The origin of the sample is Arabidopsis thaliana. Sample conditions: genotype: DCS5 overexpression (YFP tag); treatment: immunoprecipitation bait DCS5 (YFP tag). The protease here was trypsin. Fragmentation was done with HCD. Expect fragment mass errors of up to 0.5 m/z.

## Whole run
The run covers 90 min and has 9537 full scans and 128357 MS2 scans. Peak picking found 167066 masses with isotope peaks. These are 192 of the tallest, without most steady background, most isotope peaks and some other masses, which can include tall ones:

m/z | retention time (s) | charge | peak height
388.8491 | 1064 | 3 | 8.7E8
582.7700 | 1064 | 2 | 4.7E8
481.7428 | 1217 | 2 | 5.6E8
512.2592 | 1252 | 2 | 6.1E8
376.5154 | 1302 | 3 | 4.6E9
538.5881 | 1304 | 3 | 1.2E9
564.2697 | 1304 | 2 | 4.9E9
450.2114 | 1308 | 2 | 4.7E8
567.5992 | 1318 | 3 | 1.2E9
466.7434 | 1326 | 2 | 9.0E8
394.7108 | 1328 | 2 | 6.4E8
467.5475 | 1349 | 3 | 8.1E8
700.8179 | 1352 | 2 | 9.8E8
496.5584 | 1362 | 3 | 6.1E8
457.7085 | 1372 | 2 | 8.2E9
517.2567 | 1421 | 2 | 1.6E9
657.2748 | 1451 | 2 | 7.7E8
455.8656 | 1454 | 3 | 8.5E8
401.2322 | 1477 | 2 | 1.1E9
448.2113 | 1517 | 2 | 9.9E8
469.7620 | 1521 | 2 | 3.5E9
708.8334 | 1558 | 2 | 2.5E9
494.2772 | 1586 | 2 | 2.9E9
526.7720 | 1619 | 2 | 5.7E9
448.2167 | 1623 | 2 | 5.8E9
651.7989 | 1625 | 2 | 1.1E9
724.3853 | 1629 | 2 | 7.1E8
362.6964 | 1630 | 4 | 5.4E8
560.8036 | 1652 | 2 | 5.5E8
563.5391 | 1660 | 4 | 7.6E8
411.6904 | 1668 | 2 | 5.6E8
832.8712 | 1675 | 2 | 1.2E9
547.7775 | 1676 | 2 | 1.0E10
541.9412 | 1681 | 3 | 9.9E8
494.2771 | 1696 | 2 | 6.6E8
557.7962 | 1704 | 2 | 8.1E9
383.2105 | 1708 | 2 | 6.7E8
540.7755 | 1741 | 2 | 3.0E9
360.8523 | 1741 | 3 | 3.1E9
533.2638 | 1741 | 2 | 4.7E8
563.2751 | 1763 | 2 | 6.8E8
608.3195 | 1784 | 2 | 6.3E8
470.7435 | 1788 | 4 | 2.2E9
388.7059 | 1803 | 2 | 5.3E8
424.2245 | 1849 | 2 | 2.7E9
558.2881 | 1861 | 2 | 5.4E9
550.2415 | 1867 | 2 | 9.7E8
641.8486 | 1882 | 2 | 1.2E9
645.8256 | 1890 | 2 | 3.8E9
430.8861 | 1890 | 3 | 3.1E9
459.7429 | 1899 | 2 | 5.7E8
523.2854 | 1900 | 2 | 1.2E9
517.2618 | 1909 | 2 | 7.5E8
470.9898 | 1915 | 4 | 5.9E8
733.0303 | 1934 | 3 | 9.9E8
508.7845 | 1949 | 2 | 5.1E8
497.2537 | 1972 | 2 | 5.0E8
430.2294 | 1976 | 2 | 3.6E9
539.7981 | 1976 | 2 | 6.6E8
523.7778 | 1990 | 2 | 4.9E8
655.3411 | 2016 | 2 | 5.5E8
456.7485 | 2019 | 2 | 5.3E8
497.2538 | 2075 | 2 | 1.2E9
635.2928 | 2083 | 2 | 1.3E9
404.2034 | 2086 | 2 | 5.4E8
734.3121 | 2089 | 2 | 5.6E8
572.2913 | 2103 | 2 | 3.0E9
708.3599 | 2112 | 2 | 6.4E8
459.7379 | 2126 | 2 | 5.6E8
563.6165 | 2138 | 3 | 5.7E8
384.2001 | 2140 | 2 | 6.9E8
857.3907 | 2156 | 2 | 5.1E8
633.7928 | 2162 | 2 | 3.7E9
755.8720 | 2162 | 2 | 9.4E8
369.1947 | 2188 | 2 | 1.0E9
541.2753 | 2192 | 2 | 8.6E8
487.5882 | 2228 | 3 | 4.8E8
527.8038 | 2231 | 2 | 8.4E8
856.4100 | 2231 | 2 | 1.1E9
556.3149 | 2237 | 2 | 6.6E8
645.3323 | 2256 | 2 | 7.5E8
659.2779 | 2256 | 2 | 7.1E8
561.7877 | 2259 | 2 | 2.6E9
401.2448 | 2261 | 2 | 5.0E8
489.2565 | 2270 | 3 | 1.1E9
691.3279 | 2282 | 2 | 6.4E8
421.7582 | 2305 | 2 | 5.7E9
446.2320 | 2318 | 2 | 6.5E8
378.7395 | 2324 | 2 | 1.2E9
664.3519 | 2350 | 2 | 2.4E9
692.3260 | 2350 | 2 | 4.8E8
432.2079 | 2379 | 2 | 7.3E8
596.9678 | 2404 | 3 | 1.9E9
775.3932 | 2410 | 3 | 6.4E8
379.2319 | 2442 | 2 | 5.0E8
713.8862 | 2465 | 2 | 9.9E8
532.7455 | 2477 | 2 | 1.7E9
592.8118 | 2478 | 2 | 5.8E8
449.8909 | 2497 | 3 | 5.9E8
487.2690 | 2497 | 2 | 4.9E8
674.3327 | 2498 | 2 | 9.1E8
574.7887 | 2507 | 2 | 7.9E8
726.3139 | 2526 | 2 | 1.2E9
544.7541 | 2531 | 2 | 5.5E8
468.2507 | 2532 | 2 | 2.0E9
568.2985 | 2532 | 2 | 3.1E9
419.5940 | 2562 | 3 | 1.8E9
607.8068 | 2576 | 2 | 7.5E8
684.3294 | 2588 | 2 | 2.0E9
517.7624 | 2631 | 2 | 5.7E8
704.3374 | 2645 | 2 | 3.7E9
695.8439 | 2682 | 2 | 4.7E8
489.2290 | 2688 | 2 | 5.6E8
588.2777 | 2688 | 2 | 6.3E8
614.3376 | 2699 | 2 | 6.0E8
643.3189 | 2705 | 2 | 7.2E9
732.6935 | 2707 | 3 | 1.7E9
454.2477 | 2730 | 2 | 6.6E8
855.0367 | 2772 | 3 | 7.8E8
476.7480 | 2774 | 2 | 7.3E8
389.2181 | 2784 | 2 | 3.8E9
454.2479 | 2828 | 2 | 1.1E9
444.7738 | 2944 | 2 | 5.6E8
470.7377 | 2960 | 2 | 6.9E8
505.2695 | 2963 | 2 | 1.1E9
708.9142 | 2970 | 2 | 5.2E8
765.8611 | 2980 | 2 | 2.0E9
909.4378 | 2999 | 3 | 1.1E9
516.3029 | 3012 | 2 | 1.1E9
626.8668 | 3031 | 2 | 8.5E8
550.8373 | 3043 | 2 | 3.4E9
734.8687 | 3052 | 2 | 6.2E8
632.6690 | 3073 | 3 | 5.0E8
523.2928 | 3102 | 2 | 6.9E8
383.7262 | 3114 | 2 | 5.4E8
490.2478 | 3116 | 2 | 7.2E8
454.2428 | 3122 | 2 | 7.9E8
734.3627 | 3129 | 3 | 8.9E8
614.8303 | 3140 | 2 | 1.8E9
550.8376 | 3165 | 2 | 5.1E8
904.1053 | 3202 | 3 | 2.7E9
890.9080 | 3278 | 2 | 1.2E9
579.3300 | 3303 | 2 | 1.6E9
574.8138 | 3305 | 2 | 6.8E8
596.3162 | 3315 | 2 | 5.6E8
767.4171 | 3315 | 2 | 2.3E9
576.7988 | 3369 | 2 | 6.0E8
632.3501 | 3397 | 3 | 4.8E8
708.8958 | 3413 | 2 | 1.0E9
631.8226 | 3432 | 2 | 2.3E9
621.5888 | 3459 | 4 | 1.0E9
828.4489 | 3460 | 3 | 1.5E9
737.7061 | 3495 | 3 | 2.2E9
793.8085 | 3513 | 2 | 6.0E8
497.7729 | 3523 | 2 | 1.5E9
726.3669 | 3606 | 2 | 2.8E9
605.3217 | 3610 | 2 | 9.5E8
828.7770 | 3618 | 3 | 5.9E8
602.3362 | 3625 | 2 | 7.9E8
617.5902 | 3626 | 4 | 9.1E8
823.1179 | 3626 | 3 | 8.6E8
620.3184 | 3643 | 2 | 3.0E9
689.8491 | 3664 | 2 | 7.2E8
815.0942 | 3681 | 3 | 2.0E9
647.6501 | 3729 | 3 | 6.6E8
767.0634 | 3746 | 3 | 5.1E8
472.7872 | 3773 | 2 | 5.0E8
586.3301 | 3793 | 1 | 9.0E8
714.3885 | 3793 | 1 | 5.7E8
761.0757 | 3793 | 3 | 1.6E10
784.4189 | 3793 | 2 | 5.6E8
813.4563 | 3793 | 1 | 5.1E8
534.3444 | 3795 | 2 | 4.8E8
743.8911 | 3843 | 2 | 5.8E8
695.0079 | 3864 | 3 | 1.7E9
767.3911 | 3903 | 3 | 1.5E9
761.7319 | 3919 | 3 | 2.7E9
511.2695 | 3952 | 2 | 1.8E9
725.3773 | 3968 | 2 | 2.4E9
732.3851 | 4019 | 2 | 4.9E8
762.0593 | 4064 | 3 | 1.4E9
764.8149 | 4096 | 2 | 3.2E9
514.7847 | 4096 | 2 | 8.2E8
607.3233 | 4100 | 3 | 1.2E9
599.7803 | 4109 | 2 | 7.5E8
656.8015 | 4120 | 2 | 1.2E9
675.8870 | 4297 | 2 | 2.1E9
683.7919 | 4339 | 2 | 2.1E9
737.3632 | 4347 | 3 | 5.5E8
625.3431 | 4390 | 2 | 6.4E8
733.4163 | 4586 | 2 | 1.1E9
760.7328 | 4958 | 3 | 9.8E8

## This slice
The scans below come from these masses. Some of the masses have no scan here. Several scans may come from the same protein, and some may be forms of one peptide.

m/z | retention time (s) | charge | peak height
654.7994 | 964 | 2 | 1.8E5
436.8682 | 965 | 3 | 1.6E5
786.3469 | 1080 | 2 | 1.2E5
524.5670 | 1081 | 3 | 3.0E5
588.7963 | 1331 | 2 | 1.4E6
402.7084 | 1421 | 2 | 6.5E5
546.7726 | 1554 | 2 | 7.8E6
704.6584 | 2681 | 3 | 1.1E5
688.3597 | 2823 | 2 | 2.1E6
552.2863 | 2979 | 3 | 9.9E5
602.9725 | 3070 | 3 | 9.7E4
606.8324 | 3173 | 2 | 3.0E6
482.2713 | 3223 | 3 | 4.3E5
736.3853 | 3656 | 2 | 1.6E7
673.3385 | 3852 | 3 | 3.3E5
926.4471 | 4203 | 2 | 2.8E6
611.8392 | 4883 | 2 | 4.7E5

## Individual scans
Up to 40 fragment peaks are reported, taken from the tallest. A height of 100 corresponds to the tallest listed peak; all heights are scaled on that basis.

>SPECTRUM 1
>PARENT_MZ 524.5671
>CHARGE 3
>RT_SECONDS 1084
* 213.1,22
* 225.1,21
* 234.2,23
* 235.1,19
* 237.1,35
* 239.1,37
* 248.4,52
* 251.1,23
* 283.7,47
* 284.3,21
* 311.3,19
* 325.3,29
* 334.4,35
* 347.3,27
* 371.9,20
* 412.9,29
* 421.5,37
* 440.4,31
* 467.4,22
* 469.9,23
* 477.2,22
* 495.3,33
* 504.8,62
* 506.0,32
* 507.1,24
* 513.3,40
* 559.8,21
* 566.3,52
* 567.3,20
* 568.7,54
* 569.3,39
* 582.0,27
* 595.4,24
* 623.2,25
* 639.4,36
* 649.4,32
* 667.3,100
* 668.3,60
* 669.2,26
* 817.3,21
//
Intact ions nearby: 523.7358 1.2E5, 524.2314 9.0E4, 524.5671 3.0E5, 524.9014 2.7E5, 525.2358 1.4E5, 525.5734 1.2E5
Proposed peptide: RHNSATPDEQAQM(+15.99)A (prob. 99%)
From: Glycine dehydrogenase (decarboxylating) 2, mitochondrial (GLDP2, O80988)
Peak labels: {"b6": 667.3, "b9 2+": 504.8, "b10 2+": 568.7, "b5": 566.3, "b4 2+": 248.4, "b5 2+": 283.7, "y2": 237.1, "b6 2+": 334.4, "b4": 495.3, "b6-H2O": 649.4, "b8 2+": 440.4, "b11-H2O 2+": 595.4, "b4-H2O": 477.2, "b10-H2O 2+": 559.8, "b5 isotope": 567.3}

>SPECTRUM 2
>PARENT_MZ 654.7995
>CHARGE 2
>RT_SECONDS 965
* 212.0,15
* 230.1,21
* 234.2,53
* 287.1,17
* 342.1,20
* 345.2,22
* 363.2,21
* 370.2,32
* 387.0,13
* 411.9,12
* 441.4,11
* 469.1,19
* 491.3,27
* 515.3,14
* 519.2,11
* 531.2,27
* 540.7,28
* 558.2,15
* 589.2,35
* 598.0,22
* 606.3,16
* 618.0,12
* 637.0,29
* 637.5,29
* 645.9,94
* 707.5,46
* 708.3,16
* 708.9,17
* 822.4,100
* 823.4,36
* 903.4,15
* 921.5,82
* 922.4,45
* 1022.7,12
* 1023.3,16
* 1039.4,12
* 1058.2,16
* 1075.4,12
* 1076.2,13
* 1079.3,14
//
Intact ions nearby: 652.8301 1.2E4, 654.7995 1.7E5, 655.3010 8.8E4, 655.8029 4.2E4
Proposed peptide: GGDGTVDTDKESK (prob. 99%)
From: Coatomer subunit gamma (At4g34450, Q0WW26)
Peak labels: {"y7": 822.4, "parent-H2O 2+": 645.9, "y8": 921.5, "y2": 234.2, "y6": 707.5, "y8 isotope": 922.4, "y7 isotope": 823.4, "b5-H2O": 370.2, "y4": 491.3, "y11 2+": 598.0, "y3-H2O or y6-H2O 2+": 345.2, "y3": 363.2, "b3": 230.1, "b4": 287.1, "y5": 606.3, "b3-H2O": 212.0, "b11": 1075.4, "y7 2+": 411.9}

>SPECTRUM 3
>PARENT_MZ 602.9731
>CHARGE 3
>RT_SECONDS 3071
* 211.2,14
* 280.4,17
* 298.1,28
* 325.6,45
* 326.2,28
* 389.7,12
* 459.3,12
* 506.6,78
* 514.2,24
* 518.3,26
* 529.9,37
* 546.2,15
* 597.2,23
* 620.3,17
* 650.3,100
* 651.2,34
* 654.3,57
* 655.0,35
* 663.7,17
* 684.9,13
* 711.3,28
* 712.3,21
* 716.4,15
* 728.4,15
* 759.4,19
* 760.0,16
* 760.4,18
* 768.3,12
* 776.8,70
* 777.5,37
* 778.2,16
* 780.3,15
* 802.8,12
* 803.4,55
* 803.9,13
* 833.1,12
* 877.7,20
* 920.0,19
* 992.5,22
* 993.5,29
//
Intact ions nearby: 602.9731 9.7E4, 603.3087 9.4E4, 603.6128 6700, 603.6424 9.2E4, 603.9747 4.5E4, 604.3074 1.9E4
Proposed peptide: AMSPISEVDVKPGFSSR (prob. 99%)
From: Transcription factor bHLH122 (BHLH122, Q9C690)
Peak labels: {"y6": 650.3, "y14 3+ or b10-H2O 2+": 506.6, "y12 2+": 654.3, "y6 2+ or y9-H2O 3+": 325.6, "y6 isotope": 651.2, "y13 2+": 711.3, "parent-H2O 3+": 597.2, "y9": 992.5, "y8": 877.7, "y14 2+": 759.4, "y7": 778.2, "b7": 716.4, "y10 2+": 546.2, "y7 2+": 389.7, "y15 2+": 802.8}

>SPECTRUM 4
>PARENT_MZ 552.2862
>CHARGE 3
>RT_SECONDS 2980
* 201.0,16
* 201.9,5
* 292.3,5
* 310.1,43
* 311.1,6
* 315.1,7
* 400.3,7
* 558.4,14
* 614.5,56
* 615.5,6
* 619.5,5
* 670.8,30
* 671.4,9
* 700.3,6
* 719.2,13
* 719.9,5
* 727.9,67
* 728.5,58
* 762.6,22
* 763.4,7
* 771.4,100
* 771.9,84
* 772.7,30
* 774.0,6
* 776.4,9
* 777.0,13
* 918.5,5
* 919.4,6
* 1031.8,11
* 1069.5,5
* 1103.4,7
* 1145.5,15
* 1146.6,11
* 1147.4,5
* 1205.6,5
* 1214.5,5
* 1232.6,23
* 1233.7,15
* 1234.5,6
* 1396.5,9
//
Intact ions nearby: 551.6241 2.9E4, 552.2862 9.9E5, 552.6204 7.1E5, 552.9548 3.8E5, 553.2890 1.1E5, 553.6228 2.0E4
Proposed peptide: LSNILREEGGFEYK (prob. 99%)
From: Coatomer subunit gamma (At4g34450, Q0WW26)
Peak labels: {"y13 2+": 771.4, "y12 2+": 727.9, "y10 2+": 614.5, "y2": 310.1, "y11 2+": 670.8, "y13-H2O 2+": 762.6, "b2": 201.0, "y12-H2O 2+ or y12-NH3 2+": 719.2, "b3": 315.1, "a4": 400.3, "y6": 700.3, "y2-H2O": 292.3, "b10": 1069.5}

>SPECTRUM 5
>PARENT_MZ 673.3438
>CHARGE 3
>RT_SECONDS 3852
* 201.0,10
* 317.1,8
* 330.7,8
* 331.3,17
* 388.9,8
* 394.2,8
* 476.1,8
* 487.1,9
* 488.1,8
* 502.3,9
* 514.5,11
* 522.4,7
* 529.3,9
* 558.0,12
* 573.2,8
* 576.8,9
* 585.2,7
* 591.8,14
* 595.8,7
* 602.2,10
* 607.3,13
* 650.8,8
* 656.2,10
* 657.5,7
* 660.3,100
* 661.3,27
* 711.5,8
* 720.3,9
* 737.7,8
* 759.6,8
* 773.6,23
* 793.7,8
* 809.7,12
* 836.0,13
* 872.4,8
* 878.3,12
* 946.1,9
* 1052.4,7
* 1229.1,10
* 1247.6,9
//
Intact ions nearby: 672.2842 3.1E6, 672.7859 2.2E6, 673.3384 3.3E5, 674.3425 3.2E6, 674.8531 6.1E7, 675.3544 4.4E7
Proposed peptide: TAESLAPEFNNAIPSSLTR (prob. 90%)
From: Glycine dehydrogenase (decarboxylating) 2, mitochondrial (GLDP2, O80988)
Peak labels: {"y6": 660.3, "y6 isotope": 661.3, "y7": 773.6, "b5": 502.3, "b4 or y3": 388.9, "b6": 573.2, "y4": 476.1, "y6 2+": 330.7, "b17 2+": 872.4}

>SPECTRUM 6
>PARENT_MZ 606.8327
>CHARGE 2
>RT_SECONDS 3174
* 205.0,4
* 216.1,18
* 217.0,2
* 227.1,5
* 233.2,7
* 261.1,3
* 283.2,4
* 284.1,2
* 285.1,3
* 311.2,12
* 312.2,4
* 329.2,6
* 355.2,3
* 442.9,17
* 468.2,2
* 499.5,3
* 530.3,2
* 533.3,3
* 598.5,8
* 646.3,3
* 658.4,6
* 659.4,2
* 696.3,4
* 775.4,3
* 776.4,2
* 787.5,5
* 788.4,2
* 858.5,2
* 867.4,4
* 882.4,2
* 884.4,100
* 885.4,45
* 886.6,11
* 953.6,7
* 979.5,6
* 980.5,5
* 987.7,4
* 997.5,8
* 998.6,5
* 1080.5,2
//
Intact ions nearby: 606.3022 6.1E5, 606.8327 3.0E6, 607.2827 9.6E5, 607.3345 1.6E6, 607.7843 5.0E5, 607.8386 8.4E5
Proposed peptide: NTIPEQLLER (prob. 99%)
From: Coatomer subunit gamma (At4g34450, Q0WW26)
Peak labels: {"y7": 884.4, "y7 isotope": 885.4, "b2": 216.1, "y7 2+": 442.9, "b3-H2O": 311.2, "parent-NH3 2+": 598.5, "y8": 997.5, "b3": 329.2, "y5": 658.4, "y8-H2O": 979.5, "y8 isotope": 998.6, "y6": 787.5, "y7-NH3": 867.4, "y6 isotope": 788.4, "y5 isotope": 659.4, "y9-H2O": 1080.5, "y4": 530.3}

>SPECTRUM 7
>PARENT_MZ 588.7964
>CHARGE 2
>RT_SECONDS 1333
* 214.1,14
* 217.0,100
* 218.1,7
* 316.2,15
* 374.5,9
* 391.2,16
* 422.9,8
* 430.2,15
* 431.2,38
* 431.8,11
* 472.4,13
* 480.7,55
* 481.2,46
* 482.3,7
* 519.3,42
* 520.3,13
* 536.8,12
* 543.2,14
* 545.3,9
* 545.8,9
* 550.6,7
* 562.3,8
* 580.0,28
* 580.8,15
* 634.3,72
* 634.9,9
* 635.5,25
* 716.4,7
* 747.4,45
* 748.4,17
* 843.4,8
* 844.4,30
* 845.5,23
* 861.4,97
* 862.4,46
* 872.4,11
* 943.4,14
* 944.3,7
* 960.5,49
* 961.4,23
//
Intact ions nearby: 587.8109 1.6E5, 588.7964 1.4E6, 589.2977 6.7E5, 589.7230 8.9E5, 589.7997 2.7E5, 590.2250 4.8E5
Proposed peptide: SEVNIDKSER (prob. 99%)
From: Alpha-amylase 3, chloroplastic (AMY3, Q94A41)
Peak labels: {"b2": 217.0, "y7": 861.4, "y5": 634.3, "y8 2+": 480.7, "y8": 960.5, "y7 isotope": 862.4, "y6": 747.4, "y4": 519.3, "y7 2+": 431.2, "y7-NH3": 844.4, "parent-H2O 2+": 580.0, "y8 isotope": 961.4, "y6 isotope": 748.4, "y3": 391.2, "b4": 430.2, "b3": 316.2, "b5": 543.2, "y8-NH3": 943.4, "y4 isotope": 520.3, "y9 2+": 545.3, "y6 2+": 374.5, "y7-H2O": 843.4, "y8-NH3 isotope": 944.3}

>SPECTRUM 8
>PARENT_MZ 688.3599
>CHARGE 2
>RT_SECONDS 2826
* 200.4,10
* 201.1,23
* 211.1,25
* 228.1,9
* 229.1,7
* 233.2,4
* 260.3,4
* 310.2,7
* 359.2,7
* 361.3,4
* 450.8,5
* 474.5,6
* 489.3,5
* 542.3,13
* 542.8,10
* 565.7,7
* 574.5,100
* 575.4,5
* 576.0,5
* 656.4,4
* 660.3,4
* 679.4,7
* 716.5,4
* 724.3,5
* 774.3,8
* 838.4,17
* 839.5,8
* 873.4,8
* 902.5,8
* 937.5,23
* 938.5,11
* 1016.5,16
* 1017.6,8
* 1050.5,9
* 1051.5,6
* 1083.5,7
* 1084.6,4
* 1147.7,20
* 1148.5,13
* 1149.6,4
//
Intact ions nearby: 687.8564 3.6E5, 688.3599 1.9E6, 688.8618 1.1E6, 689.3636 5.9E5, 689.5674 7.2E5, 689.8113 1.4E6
Proposed peptide: EVPLVNM(+15.99)ETSLK (prob. 99%)
From: Coatomer subunit gamma (At4g34450, Q0WW26)
Peak labels: {"y10 2+": 574.5, "b2-H2O": 211.1, "a2": 201.1, "y8": 937.5, "y10": 1147.7, "y7": 838.4, "y10 isotope": 1148.5, "y8 isotope": 938.5, "y9": 1050.5, "y7 isotope": 839.5, "b2": 229.1, "parent-H2O 2+": 679.4, "y9 isotope": 1051.5, "y6": 724.3, "y2": 260.3}

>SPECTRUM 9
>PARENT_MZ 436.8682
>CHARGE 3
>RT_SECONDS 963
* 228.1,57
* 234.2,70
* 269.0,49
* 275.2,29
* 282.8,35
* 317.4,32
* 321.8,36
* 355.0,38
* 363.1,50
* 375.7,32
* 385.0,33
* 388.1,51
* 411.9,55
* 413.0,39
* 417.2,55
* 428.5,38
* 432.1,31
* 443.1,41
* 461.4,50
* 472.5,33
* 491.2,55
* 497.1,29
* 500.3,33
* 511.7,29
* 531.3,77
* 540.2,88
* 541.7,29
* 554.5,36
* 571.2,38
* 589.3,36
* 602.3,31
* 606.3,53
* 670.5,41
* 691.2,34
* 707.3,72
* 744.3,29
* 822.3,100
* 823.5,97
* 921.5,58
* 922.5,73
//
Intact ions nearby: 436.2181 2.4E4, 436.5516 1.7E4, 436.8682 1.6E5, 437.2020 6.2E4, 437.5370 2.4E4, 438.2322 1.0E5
The same neutral mass as scan 2, in a different charge state and at about the same time. The peaks in common include that scan's y2, y3, y4, y5, y6, y7, y7 2+ and y8.
Proposed peptide: GGDGTVDTDKESK (prob. 99%)
From: Coatomer subunit gamma (At4g34450, Q0WW26)
Peak labels: {"y7": 822.3, "y10 2+": 540.2, "y6": 707.3, "y2": 234.2, "y8": 921.5, "y4": 491.2, "y7 2+": 411.9, "y5": 606.3, "b5": 388.1, "y3": 363.1, "y8 2+": 461.4, "b7": 602.3, "y9 2+": 511.7, "y7 3+": 275.2}

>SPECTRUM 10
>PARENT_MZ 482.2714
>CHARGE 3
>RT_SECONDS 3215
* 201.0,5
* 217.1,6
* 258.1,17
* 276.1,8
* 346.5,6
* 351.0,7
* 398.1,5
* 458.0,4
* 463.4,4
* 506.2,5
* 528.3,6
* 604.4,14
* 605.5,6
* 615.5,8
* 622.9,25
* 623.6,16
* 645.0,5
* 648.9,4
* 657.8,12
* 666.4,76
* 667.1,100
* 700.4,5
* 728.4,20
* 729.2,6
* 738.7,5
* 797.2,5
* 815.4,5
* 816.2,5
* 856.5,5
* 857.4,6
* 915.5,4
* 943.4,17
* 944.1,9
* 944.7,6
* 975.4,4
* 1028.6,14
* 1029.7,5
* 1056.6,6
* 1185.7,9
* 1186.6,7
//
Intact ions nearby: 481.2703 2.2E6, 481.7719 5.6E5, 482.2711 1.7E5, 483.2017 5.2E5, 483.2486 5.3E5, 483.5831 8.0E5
Proposed peptide: ISIREEISQIEK (prob. 99%)
From: Glycine dehydrogenase (decarboxylating) 2, mitochondrial (GLDP2, O80988)
Peak labels: {"y11 2+": 666.4, "y10 2+": 622.9, "b6": 728.4, "y2-H2O": 258.1, "a9": 1028.6, "y5": 604.4, "y11-H2O 2+ or y11-NH3 2+": 657.8, "y2": 276.1, "b9": 1056.6, "b6 isotope": 729.2, "y5 isotope": 605.5, "b2": 201.0, "y8": 975.4}

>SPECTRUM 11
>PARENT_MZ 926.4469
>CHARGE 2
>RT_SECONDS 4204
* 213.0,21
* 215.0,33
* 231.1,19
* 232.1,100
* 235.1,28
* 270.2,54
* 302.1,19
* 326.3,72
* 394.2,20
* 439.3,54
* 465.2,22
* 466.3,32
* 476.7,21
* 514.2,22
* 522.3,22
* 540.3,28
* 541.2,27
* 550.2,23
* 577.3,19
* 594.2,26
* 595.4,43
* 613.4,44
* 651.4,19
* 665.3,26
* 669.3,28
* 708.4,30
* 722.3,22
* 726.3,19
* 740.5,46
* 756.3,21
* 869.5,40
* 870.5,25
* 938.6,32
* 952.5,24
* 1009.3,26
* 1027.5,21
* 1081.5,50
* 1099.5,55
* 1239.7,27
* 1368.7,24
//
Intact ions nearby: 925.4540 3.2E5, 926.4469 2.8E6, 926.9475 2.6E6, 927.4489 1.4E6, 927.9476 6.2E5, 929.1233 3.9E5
Proposed peptide: SSLPVELTEAETEYAVN (prob. 90%)
From: Coatomer subunit gamma (At4g34450, Q0WW26)
Peak labels: {"y2": 232.1, "b3-H2O": 270.2, "b6": 613.4, "y5 or b6-H2O": 595.4, "b9-H2O": 938.6, "y4": 466.3, "b7-H2O": 708.4, "y11": 1239.7, "y12": 1368.7, "b10": 1027.5, "b7": 726.3, "y5-H2O": 577.3}

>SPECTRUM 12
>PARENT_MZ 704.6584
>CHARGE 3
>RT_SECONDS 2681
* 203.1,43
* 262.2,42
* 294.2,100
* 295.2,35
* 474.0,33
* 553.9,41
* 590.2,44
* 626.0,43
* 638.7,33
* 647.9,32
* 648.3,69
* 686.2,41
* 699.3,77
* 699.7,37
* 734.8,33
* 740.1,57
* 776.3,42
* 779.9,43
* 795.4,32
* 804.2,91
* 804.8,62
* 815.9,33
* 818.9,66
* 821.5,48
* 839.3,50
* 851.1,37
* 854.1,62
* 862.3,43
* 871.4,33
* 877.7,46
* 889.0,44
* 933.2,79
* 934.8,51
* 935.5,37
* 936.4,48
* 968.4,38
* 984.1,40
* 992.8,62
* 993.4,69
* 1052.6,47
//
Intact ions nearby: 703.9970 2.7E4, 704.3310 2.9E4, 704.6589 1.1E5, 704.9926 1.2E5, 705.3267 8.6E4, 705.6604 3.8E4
Proposed peptide: KDESQDDDKDDSVEVIFK (prob. 99%)
From: WEB family protein At5g16730, chloroplastic (At5g16730, Q9LFE4)
Peak labels: {"y2": 294.2, "b14 2+": 804.2, "b8": 933.2, "y11 2+": 648.3, "y17 2+": 992.8, "y16 2+": 934.8, "y7": 821.5, "y8": 936.4, "y10 2+": 590.2}

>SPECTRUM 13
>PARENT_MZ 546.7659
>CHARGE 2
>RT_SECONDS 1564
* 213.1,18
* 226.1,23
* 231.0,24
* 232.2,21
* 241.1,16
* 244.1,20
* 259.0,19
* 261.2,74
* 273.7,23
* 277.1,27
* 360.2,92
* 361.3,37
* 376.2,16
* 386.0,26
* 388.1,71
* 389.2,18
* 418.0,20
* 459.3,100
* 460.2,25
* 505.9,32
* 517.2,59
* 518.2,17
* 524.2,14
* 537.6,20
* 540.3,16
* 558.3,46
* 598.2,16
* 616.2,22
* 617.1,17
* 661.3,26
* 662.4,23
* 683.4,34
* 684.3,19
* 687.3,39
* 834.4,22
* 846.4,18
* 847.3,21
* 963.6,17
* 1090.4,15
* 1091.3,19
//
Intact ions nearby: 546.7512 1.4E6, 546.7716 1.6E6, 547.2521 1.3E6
Proposed peptide: EEM(+15.99)EVVVNK (prob. 99%)
From: Glutaredoxin-C1 (GRXC1, Q8L8T2)
Peak labels: {"y4": 459.3, "y3": 360.2, "y2": 261.2, "b3-H2O": 388.1, "b4-H2O": 517.2, "y5": 558.3, "y6": 687.3, "y4 isotope": 460.2, "a2": 231.0, "b5-H2O": 616.2, "y7": 834.4, "y7 2+": 418.0, "parent-H2O 2+": 537.6, "y2-NH3": 244.1, "b2": 259.0, "b3-H2O isotope": 389.2, "b4-H2O isotope": 518.2, "y8": 963.6, "b2-H2O": 241.1, "y5-H2O": 540.3}

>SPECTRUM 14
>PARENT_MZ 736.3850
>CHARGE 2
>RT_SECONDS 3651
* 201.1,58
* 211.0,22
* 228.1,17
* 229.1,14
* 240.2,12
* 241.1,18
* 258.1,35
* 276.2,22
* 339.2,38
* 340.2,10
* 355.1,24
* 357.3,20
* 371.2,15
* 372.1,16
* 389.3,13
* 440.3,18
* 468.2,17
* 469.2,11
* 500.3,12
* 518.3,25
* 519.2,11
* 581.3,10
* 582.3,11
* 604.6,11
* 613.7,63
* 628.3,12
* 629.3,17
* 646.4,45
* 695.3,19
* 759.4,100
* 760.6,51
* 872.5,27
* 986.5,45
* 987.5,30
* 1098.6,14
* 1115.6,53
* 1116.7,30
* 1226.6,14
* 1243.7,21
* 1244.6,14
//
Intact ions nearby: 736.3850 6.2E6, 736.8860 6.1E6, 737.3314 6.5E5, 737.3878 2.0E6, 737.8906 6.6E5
Proposed peptide: EVQENILQEIEK (prob. 99%)
From: Alpha-amylase 3, chloroplastic (AMY3, Q94A41)
Peak labels: {"y6": 759.4, "a2": 201.1, "y9": 1115.6, "y6 isotope": 760.6, "y8": 986.5, "y5": 646.4, "b3-H2O": 339.2, "y2-H2O": 258.1, "y9 isotope": 1116.7, "y8 isotope": 987.5, "y7": 872.5, "y4": 518.3, "y2": 276.2, "b2-H2O": 211.0, "y10": 1243.7, "b3": 357.3, "b6-H2O": 695.3, "y5-NH3": 629.3, "b4-H2O": 468.2, "y3-NH3": 372.1, "y3-H2O or y6-H2O 2+": 371.2, "y10-NH3": 1226.6, "y10 isotope": 1244.6, "y9-NH3": 1098.6, "y3": 389.3, "y5-H2O": 628.3, "y4-H2O": 500.3, "y4 isotope": 519.2, "b5-H2O": 582.3}

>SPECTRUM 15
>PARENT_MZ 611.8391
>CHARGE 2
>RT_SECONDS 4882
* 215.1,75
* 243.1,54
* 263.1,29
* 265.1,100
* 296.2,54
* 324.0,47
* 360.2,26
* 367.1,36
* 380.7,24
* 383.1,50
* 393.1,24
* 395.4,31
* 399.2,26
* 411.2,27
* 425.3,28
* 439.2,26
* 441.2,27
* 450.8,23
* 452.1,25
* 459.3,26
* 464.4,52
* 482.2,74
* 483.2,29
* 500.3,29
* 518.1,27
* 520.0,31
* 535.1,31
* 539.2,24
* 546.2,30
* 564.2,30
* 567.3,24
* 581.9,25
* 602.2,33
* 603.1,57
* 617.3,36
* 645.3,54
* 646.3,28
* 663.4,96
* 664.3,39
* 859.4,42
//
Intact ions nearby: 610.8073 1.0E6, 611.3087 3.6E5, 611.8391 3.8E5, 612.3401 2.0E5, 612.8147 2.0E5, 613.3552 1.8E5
Proposed peptide: EIVSAYPVVVF (prob. 99%)
From: Glutaredoxin-C1 (GRXC1, Q8L8T2)
Peak labels: {"y2": 265.1, "b6": 663.4, "a2": 215.1, "b5-H2O": 482.2, "parent-H2O 2+": 603.1, "b2": 243.1, "b6-H2O": 645.3, "b8": 859.4, "b6 isotope": 664.3, "b5-H2O isotope": 483.2, "b5": 500.3, "b6-H2O isotope": 646.3, "b4-H2O": 411.2}

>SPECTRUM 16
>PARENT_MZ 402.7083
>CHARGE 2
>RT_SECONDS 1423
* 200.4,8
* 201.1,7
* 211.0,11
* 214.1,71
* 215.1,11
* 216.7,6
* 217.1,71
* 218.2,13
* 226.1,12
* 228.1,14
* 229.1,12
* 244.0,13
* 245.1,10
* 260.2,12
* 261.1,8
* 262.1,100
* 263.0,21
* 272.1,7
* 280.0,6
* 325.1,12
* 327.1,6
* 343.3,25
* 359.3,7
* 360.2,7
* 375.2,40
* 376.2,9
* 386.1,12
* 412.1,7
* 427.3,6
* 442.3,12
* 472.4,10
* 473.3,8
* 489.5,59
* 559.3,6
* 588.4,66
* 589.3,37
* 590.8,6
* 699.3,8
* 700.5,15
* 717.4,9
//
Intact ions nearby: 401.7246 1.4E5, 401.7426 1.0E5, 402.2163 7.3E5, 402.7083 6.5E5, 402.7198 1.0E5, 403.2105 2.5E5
Relative to scan 7, the neutral mass is about 372.18 Da lighter. Shared peaks include scan 7's b2. Moved by the same mass, divided by the ion's charge: that scan's y5 to 262.1 (y2 here), y6 to 375.2 (y3 here), y7 to 489.5 (y4 here), y8 to 588.4 (y5 here), y9 2+ to 359.3 (y6 2+ here).
Proposed peptide: SEVNIDK (prob. 95%)
From: Alpha-amylase 3, chloroplastic (AMY3, Q94A41)
Peak labels: {"y2": 262.1, "b2": 217.1, "y5": 588.4, "y4": 489.5, "y3": 375.2, "y3 isotope": 376.2, "y6": 717.4, "y6 2+": 359.3, "b4-H2O": 412.1}

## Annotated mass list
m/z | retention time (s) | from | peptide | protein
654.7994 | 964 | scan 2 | GGDGTVDTDKESK | At4g34450
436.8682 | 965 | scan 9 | GGDGTVDTDKESK | At4g34450
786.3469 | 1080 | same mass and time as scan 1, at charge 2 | RHNSATPDEQAQM(+15.99)A | GLDP2
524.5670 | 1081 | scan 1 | RHNSATPDEQAQM(+15.99)A | GLDP2
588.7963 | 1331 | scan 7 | SEVNIDKSER | AMY3
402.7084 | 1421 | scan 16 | SEVNIDK | AMY3
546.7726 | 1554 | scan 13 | EEM(+15.99)EVVVNK | GRXC1
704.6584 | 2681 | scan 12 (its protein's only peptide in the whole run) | KDESQDDDKDDSVEVIFK | At5g16730 (rests on one peptide)
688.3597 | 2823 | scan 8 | EVPLVNM(+15.99)ETSLK | At4g34450
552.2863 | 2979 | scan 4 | LSNILREEGGFEYK | At4g34450
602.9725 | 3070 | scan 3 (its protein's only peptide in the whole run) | AMSPISEVDVKPGFSSR | BHLH122 (rests on one peptide)
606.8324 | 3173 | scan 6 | NTIPEQLLER | At4g34450
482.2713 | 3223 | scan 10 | ISIREEISQIEK | GLDP2
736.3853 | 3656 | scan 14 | EVQENILQEIEK | AMY3
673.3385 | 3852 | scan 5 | TAESLAPEFNNAIPSSLTR | GLDP2
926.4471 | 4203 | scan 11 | SSLPVELTEAETEYAVN | At4g34450
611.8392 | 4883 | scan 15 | EIVSAYPVVVF | GRXC1

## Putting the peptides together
- Scans 1, 5 and 10: 3 peptides of Glycine dehydrogenase (decarboxylating) 2, mitochondrial (GLDP2, O80988). These scans cover residues 87-100, 523-541 and 953-964 of its 1044 residues.
- Scans 2, 4, 6, 8, 9 and 11: 5 peptides of Coatomer subunit gamma (At4g34450, Q0WW26). These scans cover residues 406-419, 541-553, 561-572, 641-657 and 675-684 of its 886 residues.
- Scans 7, 14 and 16: 3 peptides of Alpha-amylase 3, chloroplastic (AMY3, Q94A41). These scans cover residues 443-454 and 834-843 of its 887 residues.
- Scans 13 and 15: 2 peptides of Glutaredoxin-C1 (GRXC1, Q8L8T2). These scans cover residues 13-21 and 24-34 of its 125 residues.